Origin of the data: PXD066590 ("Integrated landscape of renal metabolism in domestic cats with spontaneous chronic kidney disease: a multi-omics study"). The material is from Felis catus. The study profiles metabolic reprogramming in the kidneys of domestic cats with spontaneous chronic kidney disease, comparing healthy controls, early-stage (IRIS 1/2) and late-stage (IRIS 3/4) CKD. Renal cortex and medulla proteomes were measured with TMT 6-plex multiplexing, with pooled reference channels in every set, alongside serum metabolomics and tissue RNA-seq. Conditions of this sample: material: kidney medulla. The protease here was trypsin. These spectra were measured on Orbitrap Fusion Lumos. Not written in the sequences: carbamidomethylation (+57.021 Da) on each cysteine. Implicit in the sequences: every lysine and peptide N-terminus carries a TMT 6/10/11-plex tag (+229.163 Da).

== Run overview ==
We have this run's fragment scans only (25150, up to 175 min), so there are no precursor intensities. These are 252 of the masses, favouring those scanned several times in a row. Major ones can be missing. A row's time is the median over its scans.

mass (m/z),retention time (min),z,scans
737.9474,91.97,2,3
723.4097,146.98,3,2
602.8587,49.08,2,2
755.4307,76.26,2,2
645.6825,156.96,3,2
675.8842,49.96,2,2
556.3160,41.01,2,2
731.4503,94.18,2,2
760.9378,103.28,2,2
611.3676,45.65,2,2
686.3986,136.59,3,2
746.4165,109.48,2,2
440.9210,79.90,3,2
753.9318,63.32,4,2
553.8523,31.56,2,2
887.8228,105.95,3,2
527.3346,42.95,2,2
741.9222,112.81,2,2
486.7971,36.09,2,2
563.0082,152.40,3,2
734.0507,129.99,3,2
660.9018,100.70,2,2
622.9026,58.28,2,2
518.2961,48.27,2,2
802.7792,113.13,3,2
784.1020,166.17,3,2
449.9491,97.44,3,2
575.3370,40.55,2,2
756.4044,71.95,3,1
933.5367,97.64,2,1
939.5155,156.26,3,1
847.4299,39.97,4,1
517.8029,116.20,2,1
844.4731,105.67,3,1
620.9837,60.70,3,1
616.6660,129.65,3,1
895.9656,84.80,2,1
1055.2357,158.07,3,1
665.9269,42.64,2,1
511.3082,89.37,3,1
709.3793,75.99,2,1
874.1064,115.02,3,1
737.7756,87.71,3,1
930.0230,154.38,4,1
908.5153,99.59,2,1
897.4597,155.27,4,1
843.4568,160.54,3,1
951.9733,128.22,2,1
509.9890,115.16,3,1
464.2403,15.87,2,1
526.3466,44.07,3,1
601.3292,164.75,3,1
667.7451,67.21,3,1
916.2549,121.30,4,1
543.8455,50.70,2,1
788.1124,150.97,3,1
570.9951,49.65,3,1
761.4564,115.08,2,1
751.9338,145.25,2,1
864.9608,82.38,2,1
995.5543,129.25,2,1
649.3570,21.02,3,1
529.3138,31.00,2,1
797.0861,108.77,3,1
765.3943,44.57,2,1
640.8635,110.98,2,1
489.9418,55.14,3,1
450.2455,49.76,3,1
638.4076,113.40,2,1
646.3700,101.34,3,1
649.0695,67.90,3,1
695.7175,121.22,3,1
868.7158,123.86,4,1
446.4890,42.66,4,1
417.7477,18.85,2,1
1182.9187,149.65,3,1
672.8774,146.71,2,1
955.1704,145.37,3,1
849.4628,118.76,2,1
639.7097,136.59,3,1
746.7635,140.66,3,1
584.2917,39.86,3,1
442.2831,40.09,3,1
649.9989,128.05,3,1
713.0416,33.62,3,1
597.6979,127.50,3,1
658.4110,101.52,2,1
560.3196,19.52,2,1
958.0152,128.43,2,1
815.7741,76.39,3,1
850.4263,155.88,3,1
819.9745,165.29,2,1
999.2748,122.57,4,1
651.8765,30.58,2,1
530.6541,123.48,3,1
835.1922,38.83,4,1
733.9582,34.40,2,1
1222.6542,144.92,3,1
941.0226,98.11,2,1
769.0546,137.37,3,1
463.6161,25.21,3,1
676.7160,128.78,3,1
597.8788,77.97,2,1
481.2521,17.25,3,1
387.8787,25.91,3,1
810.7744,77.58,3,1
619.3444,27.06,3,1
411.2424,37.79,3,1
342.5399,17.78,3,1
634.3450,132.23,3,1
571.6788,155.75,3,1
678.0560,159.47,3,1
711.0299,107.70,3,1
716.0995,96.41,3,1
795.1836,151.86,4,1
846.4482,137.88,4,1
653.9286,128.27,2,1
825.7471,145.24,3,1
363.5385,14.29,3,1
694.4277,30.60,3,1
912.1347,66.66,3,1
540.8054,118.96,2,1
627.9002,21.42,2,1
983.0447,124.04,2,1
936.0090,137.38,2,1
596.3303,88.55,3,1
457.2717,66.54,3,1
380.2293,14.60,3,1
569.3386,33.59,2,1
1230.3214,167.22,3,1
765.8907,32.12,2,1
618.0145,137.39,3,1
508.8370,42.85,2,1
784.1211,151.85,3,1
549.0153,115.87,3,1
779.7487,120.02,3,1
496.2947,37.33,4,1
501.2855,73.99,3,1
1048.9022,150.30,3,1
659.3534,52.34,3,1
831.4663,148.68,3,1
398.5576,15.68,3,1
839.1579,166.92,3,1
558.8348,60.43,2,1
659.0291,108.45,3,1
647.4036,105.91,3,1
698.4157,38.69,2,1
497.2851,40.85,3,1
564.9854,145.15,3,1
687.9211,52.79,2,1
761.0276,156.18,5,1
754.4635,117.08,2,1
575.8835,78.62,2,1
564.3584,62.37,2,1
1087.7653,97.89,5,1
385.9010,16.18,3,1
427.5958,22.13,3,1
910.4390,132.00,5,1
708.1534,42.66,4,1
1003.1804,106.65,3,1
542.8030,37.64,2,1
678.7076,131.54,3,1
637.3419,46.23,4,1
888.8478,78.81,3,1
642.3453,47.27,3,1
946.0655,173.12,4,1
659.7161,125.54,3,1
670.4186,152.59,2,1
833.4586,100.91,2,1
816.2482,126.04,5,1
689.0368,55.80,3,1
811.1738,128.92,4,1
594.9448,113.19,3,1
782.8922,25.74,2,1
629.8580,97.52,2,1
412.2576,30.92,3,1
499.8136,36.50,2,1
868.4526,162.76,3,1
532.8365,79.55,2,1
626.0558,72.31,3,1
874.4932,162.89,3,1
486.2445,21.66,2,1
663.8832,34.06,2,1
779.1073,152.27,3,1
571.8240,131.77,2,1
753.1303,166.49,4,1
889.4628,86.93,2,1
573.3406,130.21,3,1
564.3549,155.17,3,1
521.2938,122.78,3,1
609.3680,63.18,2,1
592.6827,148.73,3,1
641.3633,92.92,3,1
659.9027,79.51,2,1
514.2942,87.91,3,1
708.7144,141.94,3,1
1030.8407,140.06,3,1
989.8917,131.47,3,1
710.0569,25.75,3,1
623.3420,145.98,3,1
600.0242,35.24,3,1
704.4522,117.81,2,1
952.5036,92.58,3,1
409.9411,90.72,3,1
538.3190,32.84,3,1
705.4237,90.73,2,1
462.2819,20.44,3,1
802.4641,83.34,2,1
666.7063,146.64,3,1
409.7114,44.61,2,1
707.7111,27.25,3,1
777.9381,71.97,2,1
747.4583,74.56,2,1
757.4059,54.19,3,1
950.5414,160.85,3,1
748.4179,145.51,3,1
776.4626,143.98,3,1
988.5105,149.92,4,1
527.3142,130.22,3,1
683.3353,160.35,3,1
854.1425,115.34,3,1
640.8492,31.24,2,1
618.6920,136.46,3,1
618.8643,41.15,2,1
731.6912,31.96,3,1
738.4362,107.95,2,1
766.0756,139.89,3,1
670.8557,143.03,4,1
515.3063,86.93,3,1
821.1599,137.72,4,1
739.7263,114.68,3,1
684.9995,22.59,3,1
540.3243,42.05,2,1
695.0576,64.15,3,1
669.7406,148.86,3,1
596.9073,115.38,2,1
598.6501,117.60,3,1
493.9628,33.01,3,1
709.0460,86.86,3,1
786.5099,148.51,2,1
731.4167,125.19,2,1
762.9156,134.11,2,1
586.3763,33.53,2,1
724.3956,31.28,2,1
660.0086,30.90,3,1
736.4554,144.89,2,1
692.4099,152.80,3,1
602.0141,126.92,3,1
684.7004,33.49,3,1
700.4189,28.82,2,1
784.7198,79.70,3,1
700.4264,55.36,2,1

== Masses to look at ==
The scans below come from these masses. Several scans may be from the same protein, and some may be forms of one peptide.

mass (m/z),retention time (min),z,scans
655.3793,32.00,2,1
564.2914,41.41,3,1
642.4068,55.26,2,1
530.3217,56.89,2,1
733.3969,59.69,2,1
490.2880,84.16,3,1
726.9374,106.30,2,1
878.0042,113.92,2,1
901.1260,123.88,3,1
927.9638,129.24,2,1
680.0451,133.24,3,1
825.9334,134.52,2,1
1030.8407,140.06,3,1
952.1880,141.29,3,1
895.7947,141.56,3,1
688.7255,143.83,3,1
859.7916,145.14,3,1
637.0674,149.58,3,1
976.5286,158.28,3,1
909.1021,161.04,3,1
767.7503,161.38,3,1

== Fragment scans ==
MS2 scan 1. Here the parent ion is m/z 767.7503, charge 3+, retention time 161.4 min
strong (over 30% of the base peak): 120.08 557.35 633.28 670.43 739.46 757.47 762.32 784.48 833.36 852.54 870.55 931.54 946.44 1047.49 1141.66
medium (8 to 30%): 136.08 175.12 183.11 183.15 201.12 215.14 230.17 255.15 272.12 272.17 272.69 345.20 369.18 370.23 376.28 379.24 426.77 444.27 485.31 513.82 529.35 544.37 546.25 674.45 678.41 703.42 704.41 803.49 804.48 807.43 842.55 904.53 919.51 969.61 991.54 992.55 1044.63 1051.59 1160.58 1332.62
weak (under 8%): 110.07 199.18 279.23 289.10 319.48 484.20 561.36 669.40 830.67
Fragment matches:
175.12	y1 +R
272.17	y2 +P
546.25	y4 +NC
633.28	y5 +S
762.32	y6 +E
833.36	y7 +A
946.44	y8 +I
1047.49	y9 +T
1160.58	y10 +L
1332.62	y12 +GD
345.20	b1 +D
444.27	b2 +V
557.35	b3 +L
670.43	b4 +L
757.47	b5 +S
870.55	b6 +I
969.61	b7 +V
1141.66	b9 +GD
255.15	y2-NH3
739.46	b5-H2O
852.54	b6-H2O
529.35	a3
183.11	LS-H2O internal
201.12	LS internal
215.14	LT internal
272.12	VGD internal
230.17	tag ion
Peptide matches:
1) DVLLSIVGDLTIAESNCPR, 0.99
From: Collagen type VI alpha 3 chain (COL6A3, A0ABI7X184)

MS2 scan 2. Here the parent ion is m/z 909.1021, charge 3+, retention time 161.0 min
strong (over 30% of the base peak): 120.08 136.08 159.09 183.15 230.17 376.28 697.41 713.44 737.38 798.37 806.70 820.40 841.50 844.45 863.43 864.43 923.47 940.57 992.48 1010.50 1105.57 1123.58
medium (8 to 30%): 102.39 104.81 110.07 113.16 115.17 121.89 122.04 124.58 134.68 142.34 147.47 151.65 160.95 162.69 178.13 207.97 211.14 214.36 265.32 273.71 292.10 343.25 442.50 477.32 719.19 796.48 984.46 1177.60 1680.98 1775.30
Fragment matches:
798.37	y7
984.46	y8 +W
343.25	b1 +L
737.38	b4 +YCA
923.47	b5 +W
1010.50	b6 +S
1123.58	b7 +L
992.48	b6-H2O
1105.57	b7-H2O
120.08	immonium F
136.08	immonium Y
159.09	immonium W
230.17	tag ion
Peptide matches:
1) LYCAWSLLDNFEWTQGYSSR, 0.90
From: Glucosylceramidase beta 3 (gene/pseudogene) (GBA3, A0ABI7ZGT9)

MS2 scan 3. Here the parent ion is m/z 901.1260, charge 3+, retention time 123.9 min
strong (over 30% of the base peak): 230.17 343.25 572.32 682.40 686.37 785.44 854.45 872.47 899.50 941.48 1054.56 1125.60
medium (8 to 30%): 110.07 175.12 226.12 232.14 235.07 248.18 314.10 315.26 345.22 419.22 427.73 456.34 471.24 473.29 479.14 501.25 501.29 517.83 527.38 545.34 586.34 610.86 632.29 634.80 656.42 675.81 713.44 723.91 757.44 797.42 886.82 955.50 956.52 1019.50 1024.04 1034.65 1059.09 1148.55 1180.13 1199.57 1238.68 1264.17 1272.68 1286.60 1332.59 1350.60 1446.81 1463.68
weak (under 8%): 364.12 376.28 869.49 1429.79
Fragment matches:
175.12	y1 +R
232.14	y2 +G
345.22	y3 +I
545.34	y5 +SI
682.40	y6 +H
797.42	y7 +D
854.45	y8 +G
427.73	y8(2+)
941.48	y9 +S
471.24	y9(2+)
1054.56	y10 +L
1125.60	y11 +A
1238.68	y12 +I
501.29	b3 +DGV
572.32	b4 +A
686.37	b5 +N
785.44	b6 +V
872.47	b7 +S
1019.50	b8 +M(+15.99)
1148.55	b9 +E
1350.60	b11 +DS
1463.68	b12 +L
419.22	y8-NH3(2+)
955.50	b8-CH4SO
1199.57	b10-CH4SO
1286.60	b11-CH4SO
1332.59	b11-H2O
473.29	a3
757.44	a6
235.07	SM(+15.99) internal
364.12	SM(+15.99)E internal
479.14	SM(+15.99)ED internal
110.07	immonium H
230.17	tag ion
Peptide matches:
1) DGVANVSM(+15.99)EDSLIALSGDHSIIGR, 0.99
From: Superoxide dismutase [Cu-Zn] (A0ABI7XFM9)

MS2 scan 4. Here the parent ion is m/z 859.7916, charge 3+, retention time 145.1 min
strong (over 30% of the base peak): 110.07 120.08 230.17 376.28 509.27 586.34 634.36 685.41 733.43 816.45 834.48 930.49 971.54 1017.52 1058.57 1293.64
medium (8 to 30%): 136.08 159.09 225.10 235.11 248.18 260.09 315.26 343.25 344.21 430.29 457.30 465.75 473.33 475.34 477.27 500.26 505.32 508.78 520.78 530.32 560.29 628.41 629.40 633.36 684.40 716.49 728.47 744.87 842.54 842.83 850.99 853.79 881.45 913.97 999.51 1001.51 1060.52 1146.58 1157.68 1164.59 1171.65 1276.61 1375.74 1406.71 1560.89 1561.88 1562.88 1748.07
Fragment matches:
376.28	y1 +K
505.32	y2 +E
634.36	y3 +E
733.43	y4 +V
834.48	y5 +T
971.54	y6 +H
1058.57	y7 +S
1171.65	y8 +L
344.21	b1 +N
457.30	b2 +I
586.34	b3 +E
685.41	b4 +V
816.45	b5 +M
930.49	b6 +N
1017.52	b7 +S
1164.59	b8 +F
1293.64	b9 +E
1406.71	b10 +L
477.27	y6-H2O(2+)
520.78	y7-H2O(2+)
999.51	b7-H2O
1146.58	b8-H2O
1276.61	b9-NH3
913.97	b14-H2O(2+)
853.79	prec-H2O(3+)
225.10	SH internal
235.11	SF internal
110.07	immonium H
120.08	immonium F
230.17	tag ion
Peptide matches:
1) NIEVMNSFELLSHTVEEK, 0.99
From: COP9 signalosome complex subunit 6 (COPS6, A0ABI7W8N2)

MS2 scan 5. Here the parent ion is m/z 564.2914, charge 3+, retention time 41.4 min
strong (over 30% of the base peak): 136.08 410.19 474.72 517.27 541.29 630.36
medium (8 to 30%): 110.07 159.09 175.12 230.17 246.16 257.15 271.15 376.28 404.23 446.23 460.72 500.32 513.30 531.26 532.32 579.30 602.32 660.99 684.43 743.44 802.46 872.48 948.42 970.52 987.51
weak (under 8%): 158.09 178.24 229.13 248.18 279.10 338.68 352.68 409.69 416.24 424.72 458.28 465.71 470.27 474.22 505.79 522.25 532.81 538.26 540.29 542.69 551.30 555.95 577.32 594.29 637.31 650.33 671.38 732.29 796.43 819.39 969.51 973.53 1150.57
Fragment matches:
175.12	y1 +R
246.16	y2 +A
446.23	y4 +AE
517.27	y5 +A
630.36	y6 +L
743.44	y7 +L
872.48	y8 +E
987.51	y9 +D
1150.57	y10 +Y
404.23	b2 +SS
541.29	b3 +H
271.15	b3(2+)
352.68	b4(2+) +Y
819.39	b5 +D
410.19	b5(2+)
948.42	b6 +E
474.72	b6(2+)
531.26	b7(2+) +L
158.09	y1-NH3
229.13	y2-NH3
465.71	b6-H2O(2+)
522.25	b7-H2O(2+)
513.30	a3
279.10	YD internal
110.07	immonium H
136.08	immonium Y
230.17	tag ion
Peptide matches:
1) SSHYDELLAAEAR, 0.99
From: Staphylococcal nuclease domain-containing protein (SND1, A0ABI7WSD9)

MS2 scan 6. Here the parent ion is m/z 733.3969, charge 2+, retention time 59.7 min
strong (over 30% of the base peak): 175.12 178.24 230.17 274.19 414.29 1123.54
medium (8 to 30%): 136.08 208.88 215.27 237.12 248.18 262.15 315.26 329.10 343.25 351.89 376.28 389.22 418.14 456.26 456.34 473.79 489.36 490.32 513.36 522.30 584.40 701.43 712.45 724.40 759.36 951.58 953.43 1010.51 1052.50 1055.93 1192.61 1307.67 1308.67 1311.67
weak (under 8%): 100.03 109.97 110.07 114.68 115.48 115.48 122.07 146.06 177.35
Fragment matches:
175.12	y1 +R
274.19	y2 +V
389.22	y3 +D
953.43	y8
1052.50	y9 +V
1123.54	y10 +A
343.25	b1 +I
414.29	b2 +A
513.36	b3 +V
584.40	b4 +A
712.45	b5 +Q
1192.61	b9
315.26	a1
724.40	prec-H2O(2+)
136.08	immonium Y
230.17	tag ion
Peptide matches:
1) IAVAQYSDDVR, 0.99
From: Collagen type VI alpha 3 chain (COL6A3, A0ABI7X184)

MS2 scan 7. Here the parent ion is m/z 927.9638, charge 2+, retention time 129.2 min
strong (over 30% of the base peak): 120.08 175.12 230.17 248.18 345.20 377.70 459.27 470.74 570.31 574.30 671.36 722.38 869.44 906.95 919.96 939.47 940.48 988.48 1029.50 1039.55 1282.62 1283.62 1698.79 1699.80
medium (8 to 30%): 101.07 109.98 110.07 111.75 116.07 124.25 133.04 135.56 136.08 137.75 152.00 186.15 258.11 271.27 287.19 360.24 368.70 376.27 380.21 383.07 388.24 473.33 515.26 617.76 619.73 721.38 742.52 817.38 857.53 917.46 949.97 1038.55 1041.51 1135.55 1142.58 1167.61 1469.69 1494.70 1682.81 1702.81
Fragment matches:
175.12	y1 +R
817.38	y6
287.19	b1 +G
388.24	b2 +T
459.27	b3 +A
574.30	b4 +D
721.38	b5 +F
939.47	b7 +FA
1038.55	b8 +V
360.24	a2
101.07	immonium Q
120.08	immonium F
136.08	immonium Y
230.17	tag ion
1039.55	b8+i
Peptide matches:
1) GTADFFAVQYYTSR, 0.99
From: Glucosylceramidase beta 3 (gene/pseudogene) (GBA3, A0ABI7ZGT9)

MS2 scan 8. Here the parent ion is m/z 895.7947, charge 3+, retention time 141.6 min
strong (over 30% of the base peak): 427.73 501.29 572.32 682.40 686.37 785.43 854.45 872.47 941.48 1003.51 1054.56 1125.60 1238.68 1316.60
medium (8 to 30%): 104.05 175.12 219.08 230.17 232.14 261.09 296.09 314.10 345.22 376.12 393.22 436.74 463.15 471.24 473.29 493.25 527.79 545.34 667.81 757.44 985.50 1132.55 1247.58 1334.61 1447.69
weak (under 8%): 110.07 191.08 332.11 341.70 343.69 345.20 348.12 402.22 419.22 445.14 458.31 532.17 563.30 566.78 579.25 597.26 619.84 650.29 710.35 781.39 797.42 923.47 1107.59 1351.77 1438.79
Compared with scan 3, this peptide measures about 15.99 Da lighter. Recurring here: that scan's y7, y8, y8(2+), y9, y9(2+), y10, y11 and y12. Moved by the same mass: scan 3's b8 to 1003.51, b9 to 1132.55, b11 to 1334.61, b12 to 1447.69.
Fragment matches:
175.12	y1 +R
232.14	y2 +G
345.22	y3 +I
458.31	y4 +I
545.34	y5 +S
682.40	y6 +H
341.70	y6(2+)
797.42	y7 +D
854.45	y8 +G
427.73	y8(2+)
941.48	y9 +S
471.24	y9(2+)
1054.56	y10 +L
527.79	y10(2+)
1125.60	y11 +A
563.30	y11(2+)
1238.68	y12 +I
619.84	y12(2+)
1351.77	y13 +L
1438.79	y14 +S
345.20	b1 +D
402.22	b2 +G
501.29	b3 +V
572.32	b4 +A
686.37	b5 +N
785.43	b6 +V
872.47	b7 +S
1003.51	b8 +M
1132.55	b9 +E
1247.58	b10 +D
1334.61	b11 +S
1447.69	b12 +L
923.47	y9-H2O
1107.59	y11-H2O
985.50	b8-H2O
1316.60	b11-H2O
473.29	a3
757.44	a6
191.08	SM-CO internal
219.08	SM internal
261.09	ME internal
314.10	EDS-H2O internal
332.11	EDS internal
348.12	SME internal
376.12	MED internal
463.15	SMED internal
104.05	immonium M
110.07	immonium H
230.17	tag ion
Peptide matches:
1) DGVANVSMEDSLIALSGDHSIIGR, 0.99
From: Superoxide dismutase [Cu-Zn] (A0ABI7XFM9)

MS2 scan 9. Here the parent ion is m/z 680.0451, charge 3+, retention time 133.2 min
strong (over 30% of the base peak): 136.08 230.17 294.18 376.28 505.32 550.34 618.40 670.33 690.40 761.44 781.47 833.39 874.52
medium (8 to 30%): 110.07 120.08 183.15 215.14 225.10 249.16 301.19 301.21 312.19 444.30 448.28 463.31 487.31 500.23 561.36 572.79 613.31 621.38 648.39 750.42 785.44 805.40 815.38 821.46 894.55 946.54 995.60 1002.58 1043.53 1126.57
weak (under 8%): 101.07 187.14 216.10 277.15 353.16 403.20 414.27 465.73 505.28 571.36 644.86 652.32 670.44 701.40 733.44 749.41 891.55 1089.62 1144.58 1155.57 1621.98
Fragment matches:
376.28	y1 +K
463.31	y2 +S
550.34	y3 +S
621.38	y4 +A
750.42	y5 +E
821.46	y6 +A
301.21	b1 +A
448.28	b2 +F
561.36	b3 +L
690.40	b4 +E
761.44	b5 +A
874.52	b6 +L
1002.58	b7 +Q
1089.62	b8 +S
733.44	a5
101.07	immonium Q
120.08	immonium F
230.17	tag ion
Peptide matches:
1) AFLEALQSQAEASSK, 0.99
From: Histidine kinase/HSP90-like ATPase domain-containing protein (TRAP1, A0ABI7WSF0)

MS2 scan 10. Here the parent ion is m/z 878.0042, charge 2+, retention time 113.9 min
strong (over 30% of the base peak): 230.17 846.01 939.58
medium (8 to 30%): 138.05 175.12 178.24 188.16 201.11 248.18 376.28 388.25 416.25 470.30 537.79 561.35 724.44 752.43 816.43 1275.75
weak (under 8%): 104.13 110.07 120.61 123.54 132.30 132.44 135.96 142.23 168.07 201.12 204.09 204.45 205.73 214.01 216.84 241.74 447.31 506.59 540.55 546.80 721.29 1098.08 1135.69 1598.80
Fragment matches:
376.28	y1 +K
447.31	y2 +A
561.35	y3 +N
939.58	y7
470.30	y7(2+)
1135.69	y9 +PV
416.25	b1 +W
816.43	b5
1275.75	y11-CH4SO
752.43	b5-CH4SO
388.25	a1
846.01	prec-CH4SO(2+)
230.17	tag ion
Peptide matches:
1) WM(+15.99)GPVPPAINAK, 0.99
From: Glutathione S-transferase kappa (GSTK1, A0ABI7Y9Q5)

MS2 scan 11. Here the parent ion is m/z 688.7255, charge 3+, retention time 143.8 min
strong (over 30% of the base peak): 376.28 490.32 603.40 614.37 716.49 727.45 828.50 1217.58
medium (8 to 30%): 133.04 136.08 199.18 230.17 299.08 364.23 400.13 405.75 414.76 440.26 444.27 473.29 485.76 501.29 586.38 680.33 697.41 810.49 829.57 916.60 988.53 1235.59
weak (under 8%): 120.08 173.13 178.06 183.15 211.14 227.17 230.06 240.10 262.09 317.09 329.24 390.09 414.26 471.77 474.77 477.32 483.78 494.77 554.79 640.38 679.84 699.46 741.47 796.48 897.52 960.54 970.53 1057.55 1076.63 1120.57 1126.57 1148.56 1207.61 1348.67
Fragment matches:
376.28	y1 +K
490.32	y2 +N
603.40	y3 +I
716.49	y4 +L
829.57	y5 +I
916.60	y6 +S
1076.63	y7 +C
329.24	b1 +V
444.27	b2 +D
501.29	b3 +G
614.37	b4 +L
727.45	b5 +L
828.50	b6 +T
988.53	b7 +C
1148.56	b8 +C
1235.59	b9 +S
1348.67	b10 +I
586.38	y3-NH3
699.46	y4-NH3
810.49	b6-H2O
970.53	b7-H2O
1217.58	b9-H2O
473.29	a3
960.54	a7
1120.57	a8
1207.61	a9
199.18	LL-CO internal
227.17	LL internal
262.09	TC internal
133.04	immonium C(cam)
230.17	tag ion
Peptide matches:
1) VDGLLTCCSILINK, 0.99
From: Dimethylargininase (DDAH1, A0ABI7YPM5)

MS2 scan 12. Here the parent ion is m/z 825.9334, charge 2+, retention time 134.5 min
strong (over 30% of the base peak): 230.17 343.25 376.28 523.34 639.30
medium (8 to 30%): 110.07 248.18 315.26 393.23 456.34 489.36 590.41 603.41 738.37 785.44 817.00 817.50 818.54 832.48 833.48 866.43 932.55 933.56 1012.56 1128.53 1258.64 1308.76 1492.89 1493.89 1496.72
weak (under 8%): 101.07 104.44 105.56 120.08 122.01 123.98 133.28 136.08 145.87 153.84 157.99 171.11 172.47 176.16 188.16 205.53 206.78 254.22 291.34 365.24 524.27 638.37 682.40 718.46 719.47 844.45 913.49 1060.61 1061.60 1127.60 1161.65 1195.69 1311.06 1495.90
Fragment matches:
376.28	y1 +K
523.34	y2 +F
638.37	y3 +D
785.44	y4 +F
913.49	y5 +Q
1012.56	y6 +V
1127.60	y7 +D
1258.64	y8 +M
393.23	b1 +Y
524.27	b2 +M
639.30	b3 +D
738.37	b4 +V
866.43	b5 +Q
1128.53	b7 +FD
365.24	a1
101.07	immonium Q
120.08	immonium F
136.08	immonium Y
230.17	tag ion
Peptide matches:
1) YMDVQFDFK, 0.99
From: Myosin IC (MYO1C, A0ABI8ALD7)
Looks chimeric with: LLFNDVQTLK (2+), giving b2 456.34, y2 489.36, y3 590.41, b3 603.41, y4 718.46, b5 832.48

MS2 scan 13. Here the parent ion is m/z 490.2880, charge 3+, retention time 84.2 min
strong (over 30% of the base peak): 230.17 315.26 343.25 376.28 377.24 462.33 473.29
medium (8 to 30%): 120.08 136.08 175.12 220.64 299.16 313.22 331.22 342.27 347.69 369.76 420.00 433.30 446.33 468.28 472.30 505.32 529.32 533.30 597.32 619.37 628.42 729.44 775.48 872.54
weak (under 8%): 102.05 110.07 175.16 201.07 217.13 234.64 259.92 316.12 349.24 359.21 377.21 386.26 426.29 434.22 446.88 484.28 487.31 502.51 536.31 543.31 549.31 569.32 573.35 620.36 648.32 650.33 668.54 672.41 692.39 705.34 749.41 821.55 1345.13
Fragment matches:
175.12	y1 +R
628.42	y5
775.48	y6 +F
872.54	y7 +P
331.22	b1 +T
468.28	b2 +H
234.64	b2(2+)
597.32	b3 +E
299.16	b3(2+)
347.69	b4(2+) +P
569.32	a3
484.28	prec-H2O(3+)
102.05	immonium E
110.07	immonium H
120.08	immonium F
230.17	tag ion
Peptide matches:
1) THEPFNLLLR, 0.98
From: Dehydrogenase/reductase 13 (DHRS13, A0ABI8AM45)

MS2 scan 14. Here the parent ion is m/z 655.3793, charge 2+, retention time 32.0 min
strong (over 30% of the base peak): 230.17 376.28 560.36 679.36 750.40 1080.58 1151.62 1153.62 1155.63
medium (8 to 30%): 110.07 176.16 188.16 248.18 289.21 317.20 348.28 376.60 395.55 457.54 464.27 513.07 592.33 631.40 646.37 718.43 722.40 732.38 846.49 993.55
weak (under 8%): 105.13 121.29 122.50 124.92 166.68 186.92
Fragment matches:
376.28	y1 +K
560.36	y3 +PS
631.40	y4 +A
718.43	y5 +S
846.49	y7 +GA
993.55	y8 +F
317.20	b1 +S
464.27	b2 +F
592.33	b4 +GA
679.36	b5 +S
750.40	b6 +A
732.38	b6-H2O
289.21	a1
722.40	a6
646.37	prec-H2O(2+)
230.17	tag ion
Peptide matches:
1) SFGASAPSK, 0.99
From: PDZ domain-containing protein (ALPK3, A0ABI7XKR1)

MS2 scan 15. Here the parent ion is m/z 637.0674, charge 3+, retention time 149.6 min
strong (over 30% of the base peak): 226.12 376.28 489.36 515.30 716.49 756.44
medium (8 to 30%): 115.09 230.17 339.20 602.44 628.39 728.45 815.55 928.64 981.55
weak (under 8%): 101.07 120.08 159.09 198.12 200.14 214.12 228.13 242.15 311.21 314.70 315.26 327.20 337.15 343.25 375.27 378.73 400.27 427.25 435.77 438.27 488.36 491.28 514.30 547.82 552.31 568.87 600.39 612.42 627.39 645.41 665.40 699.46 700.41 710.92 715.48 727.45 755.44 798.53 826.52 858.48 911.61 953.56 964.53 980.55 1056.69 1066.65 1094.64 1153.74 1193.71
Fragment matches:
376.28	y1 +K
489.36	y2 +L
602.44	y3 +L
716.49	y4 +N
815.55	y5 +V
928.64	y6 +I
1056.69	y7 +Q
1153.74	y8 +P
343.25	b1 +I
400.27	b2 +G
515.30	b3 +D
628.39	b4 +L
756.44	b5 +Q
981.55	b7 +PQ
1094.64	b8 +I
1193.71	b9 +V
699.46	y4-NH3
798.53	y5-NH3
911.61	y6-NH3
568.87	y8-NH3(2+)
964.53	b7-NH3
315.26	a1
600.39	a4
728.45	a5
953.56	a7
1066.65	a8
198.12	QP-CO internal
200.14	NL-CO internal
214.12	VN internal
226.12	QP internal
228.13	NL internal
242.15	LQ internal
327.20	IVN internal
339.20	LQP internal
438.27	PQIV internal
552.31	PQIVN internal
665.40	PQIVNL internal
101.07	immonium Q
230.17	tag ion
Peptide matches:
1) IGDLQPQIVNLLK, 0.99
From: Collagen type VI alpha 3 chain (COL6A3, A0ABI7X184)

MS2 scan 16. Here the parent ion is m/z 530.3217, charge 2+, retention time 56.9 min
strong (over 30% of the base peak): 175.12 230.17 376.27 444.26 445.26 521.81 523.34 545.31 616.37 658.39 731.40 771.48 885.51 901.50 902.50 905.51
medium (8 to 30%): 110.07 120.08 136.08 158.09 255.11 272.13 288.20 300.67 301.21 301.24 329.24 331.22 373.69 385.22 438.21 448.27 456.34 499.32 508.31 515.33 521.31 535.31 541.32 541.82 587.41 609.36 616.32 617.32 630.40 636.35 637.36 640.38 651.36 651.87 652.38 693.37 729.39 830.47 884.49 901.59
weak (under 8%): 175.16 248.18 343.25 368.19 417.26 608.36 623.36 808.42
Fragment matches:
175.12	y1 +R
515.33	y4 +ILN
616.37	y5 +T
731.40	y6 +D
329.24	b1 +V
444.26	b2 +D
545.31	b3 +T
658.39	b4 +I
771.48	b5 +L
885.51	b6 +N
158.09	y1-NH3
272.13	y2-NH3
385.22	y3-NH3
640.38	b4-H2O
301.24	a1
630.40	a4
521.31	prec-H2O(2+)
521.81	prec-NH3(2+)
230.17	tag ion
Peptide matches:
1) VDTILNR, 0.99
From: Collagen type VI alpha 3 chain (COL6A3, A0ABI7X184)

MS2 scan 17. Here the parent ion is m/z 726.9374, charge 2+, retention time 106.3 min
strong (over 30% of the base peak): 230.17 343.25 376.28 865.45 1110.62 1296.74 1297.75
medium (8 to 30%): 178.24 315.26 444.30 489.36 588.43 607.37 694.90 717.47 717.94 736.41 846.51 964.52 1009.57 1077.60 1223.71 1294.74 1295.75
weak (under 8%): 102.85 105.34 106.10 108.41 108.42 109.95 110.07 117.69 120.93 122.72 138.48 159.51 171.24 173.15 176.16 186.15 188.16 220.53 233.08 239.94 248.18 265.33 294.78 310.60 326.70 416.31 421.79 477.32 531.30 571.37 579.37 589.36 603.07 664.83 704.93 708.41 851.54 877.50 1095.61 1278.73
Fragment matches:
376.28	y1 +K
489.36	y2 +L
588.43	y3 +V
717.47	y4 +E
846.51	y5 +E
1009.57	y6 +Y
1110.62	y7 +T
343.25	b1 +L
444.30	b2 +T
607.37	b3 +Y
736.41	b4 +E
865.45	b5 +E
964.52	b6 +V
1077.60	b7 +L
589.36	b3-H2O
315.26	a1
416.31	a2
579.37	a3
708.41	a4
717.94	prec-H2O(2+)
230.17	tag ion
Peptide matches:
1) LTYEEVLK, 0.99
From: Inter-alpha-trypsin inhibitor heavy chain H1 (ITIH1, A0ABI8AD18)

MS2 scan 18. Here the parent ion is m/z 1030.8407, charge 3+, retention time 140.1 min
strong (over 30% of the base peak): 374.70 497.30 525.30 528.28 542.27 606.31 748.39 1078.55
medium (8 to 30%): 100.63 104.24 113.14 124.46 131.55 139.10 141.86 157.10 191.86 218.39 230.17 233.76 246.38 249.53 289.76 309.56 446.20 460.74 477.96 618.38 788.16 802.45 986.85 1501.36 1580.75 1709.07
Fragment matches:
1078.55	y10
1580.75	y16
525.30	b3 +SAH
460.74	b8(2+)
542.27	b9(2+) +Y
606.31	b10(2+) +Q
748.39	b6-H2O
374.70	b6-H2O(2+)
497.30	a3
157.10	GV internal
446.20	PGYQ internal
230.17	tag ion
Peptide matches:
1) SAHPGSPGYQWLSDGSGVFEIAEASGVR, 0.90
From: Histidine kinase/HSP90-like ATPase domain-containing protein (TRAP1, A0ABI7WSF0)

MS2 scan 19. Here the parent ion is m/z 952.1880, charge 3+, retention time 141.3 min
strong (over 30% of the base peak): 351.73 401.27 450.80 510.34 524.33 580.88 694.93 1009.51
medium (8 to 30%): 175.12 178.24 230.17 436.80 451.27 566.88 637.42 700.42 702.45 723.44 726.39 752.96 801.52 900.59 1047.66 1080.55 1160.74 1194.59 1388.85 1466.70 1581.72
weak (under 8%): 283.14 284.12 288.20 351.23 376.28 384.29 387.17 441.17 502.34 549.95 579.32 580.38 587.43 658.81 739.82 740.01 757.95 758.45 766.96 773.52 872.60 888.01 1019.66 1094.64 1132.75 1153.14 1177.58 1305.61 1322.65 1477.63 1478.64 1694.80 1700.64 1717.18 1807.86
Fragment matches:
175.12	y1 +R
288.20	y2 +I
451.27	y3 +Y
579.32	y4 +Q
726.39	y5 +F
1009.51	y8 +GPE
1080.55	y9 +A
1194.59	y10 +N
1322.65	y11 +Q
1466.70	y13 +GS
1581.72	y14 +D
1694.80	y15 +I
587.43	b1 +K
702.45	b2 +D
351.73	b2(2+)
801.52	b3 +V
401.27	b3(2+)
900.59	b4 +V
450.80	b4(2+)
1047.66	b5 +F
524.33	b5(2+)
1160.74	b6 +L
580.88	b6(2+)
637.42	b7(2+) +I
1388.85	b8 +D
694.93	b8(2+)
723.44	b9(2+) +G
766.96	b10(2+) +S
888.01	b12(2+) +QN
1305.61	y11-NH3
757.95	b10-H2O(2+)
773.52	a3
872.60	a4
1019.66	a5
1132.75	a6
284.12	GPE internal
230.17	tag ion
758.45	b10-H2O(2+)+i
Peptide matches:
1) KDVVFLIDGSQNAGPEFQYIR, 0.99
From: Collagen type VI alpha 3 chain (COL6A3, A0ABI7X184)

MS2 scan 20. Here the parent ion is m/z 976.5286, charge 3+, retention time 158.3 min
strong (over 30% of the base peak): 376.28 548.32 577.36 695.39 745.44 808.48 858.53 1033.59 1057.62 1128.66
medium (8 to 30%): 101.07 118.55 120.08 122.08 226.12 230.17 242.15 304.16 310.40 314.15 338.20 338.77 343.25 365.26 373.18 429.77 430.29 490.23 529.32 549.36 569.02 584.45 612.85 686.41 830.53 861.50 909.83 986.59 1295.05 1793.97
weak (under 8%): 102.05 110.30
Fragment matches:
376.28	y1 +K
548.32	y3 +GD
695.39	y4 +F
808.48	y5 +I
1033.59	y7 +PQ
343.25	b1 +I
430.29	b2 +S
577.36	b3 +F
745.44	b5 +PA
858.53	b6 +I
986.59	b7 +Q
1057.62	b8 +A
1128.66	b9 +A
549.36	a3
830.53	a6
226.12	PQ internal
242.15	IQ internal
373.18	FPQ internal
101.07	immonium Q
120.08	immonium F
230.17	tag ion
Peptide matches:
1) ISFPAIQAAPSFSNSFPQIFGDK, 0.99
From: Tryptophan--tRNA ligase, cytoplasmic (WARS1, A0ABI7XNA1)

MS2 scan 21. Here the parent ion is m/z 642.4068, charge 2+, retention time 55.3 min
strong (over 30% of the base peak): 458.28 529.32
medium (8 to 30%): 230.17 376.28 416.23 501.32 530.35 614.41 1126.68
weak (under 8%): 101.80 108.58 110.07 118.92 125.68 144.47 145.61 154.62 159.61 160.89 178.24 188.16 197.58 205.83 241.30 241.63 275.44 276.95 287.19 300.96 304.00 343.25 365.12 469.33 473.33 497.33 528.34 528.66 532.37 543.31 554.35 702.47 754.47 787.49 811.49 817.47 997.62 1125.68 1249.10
Fragment matches:
376.28	y1 +K
473.33	y2 +P
530.35	y3 +G
787.49	y6 +GSI
997.62	y8 +PI
287.19	b1 +G
497.33	b3 +PI
554.35	b4 +G
754.47	b6 +SI
811.49	b7 +G
469.33	a3
230.17	tag ion
Peptide matches:
1) GPIGSIGPK, 0.99
From: Collagen type VI alpha 3 chain (COL6A3, A0ABI7X184)

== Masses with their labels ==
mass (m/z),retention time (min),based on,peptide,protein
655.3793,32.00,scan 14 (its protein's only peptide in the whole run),SFGASAPSK,ALPK3 (rests on one peptide)
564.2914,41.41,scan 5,SSHYDELLAAEAR,SND1
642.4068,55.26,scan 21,GPIGSIGPK,COL6A3
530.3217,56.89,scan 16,VDTILNR,COL6A3
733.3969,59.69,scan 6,IAVAQYSDDVR,COL6A3
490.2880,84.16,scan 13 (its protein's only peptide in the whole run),THEPFNLLLR,DHRS13 (rests on one peptide)
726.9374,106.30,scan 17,LTYEEVLK,ITIH1
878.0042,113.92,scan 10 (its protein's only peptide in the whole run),WM(+15.99)GPVPPAINAK,GSTK1 (rests on one peptide)
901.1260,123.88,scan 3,DGVANVSM(+15.99)EDSLIALSGDHSIIGR,Superoxide dismutase [Cu-Zn] (A0ABI7XFM9)
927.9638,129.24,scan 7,GTADFFAVQYYTSR,GBA3
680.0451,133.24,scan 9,AFLEALQSQAEASSK,TRAP1
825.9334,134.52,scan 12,YMDVQFDFK,MYO1C
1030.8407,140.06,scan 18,SAHPGSPGYQWLSDGSGVFEIAEASGVR,TRAP1
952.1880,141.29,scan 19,KDVVFLIDGSQNAGPEFQYIR,COL6A3
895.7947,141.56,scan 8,DGVANVSMEDSLIALSGDHSIIGR,Superoxide dismutase [Cu-Zn] (A0ABI7XFM9)
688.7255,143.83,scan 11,VDGLLTCCSILINK,DDAH1
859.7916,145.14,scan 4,NIEVMNSFELLSHTVEEK,COPS6
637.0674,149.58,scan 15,IGDLQPQIVNLLK,COL6A3
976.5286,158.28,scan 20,ISFPAIQAAPSFSNSFPQIFGDK,WARS1
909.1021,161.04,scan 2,LYCAWSLLDNFEWTQGYSSR,GBA3
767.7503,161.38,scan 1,DVLLSIVGDLTIAESNCPR,COL6A3

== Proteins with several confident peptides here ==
- Scans 1, 6, 15, 16, 19 and 21: 6 peptides of Collagen type VI alpha 3 chain (COL6A3, A0ABI7X184). These scans cover residues 669-679, 796-808, 1026-1046, 1656-1662, 1838-1846 and 2217-2235 of its 2972 residues.
- Scans 2 and 7: 2 peptides of Glucosylceramidase beta 3 (gene/pseudogene) (GBA3, A0ABI7ZGT9). These scans cover residues 299-312 and 413-432 of its 469 residues.
- Scans 9 and 18: 2 peptides of Histidine kinase/HSP90-like ATPase domain-containing protein (TRAP1, A0ABI7WSF0). These scans cover residues 196-210 and 235-262 of its 718 residues.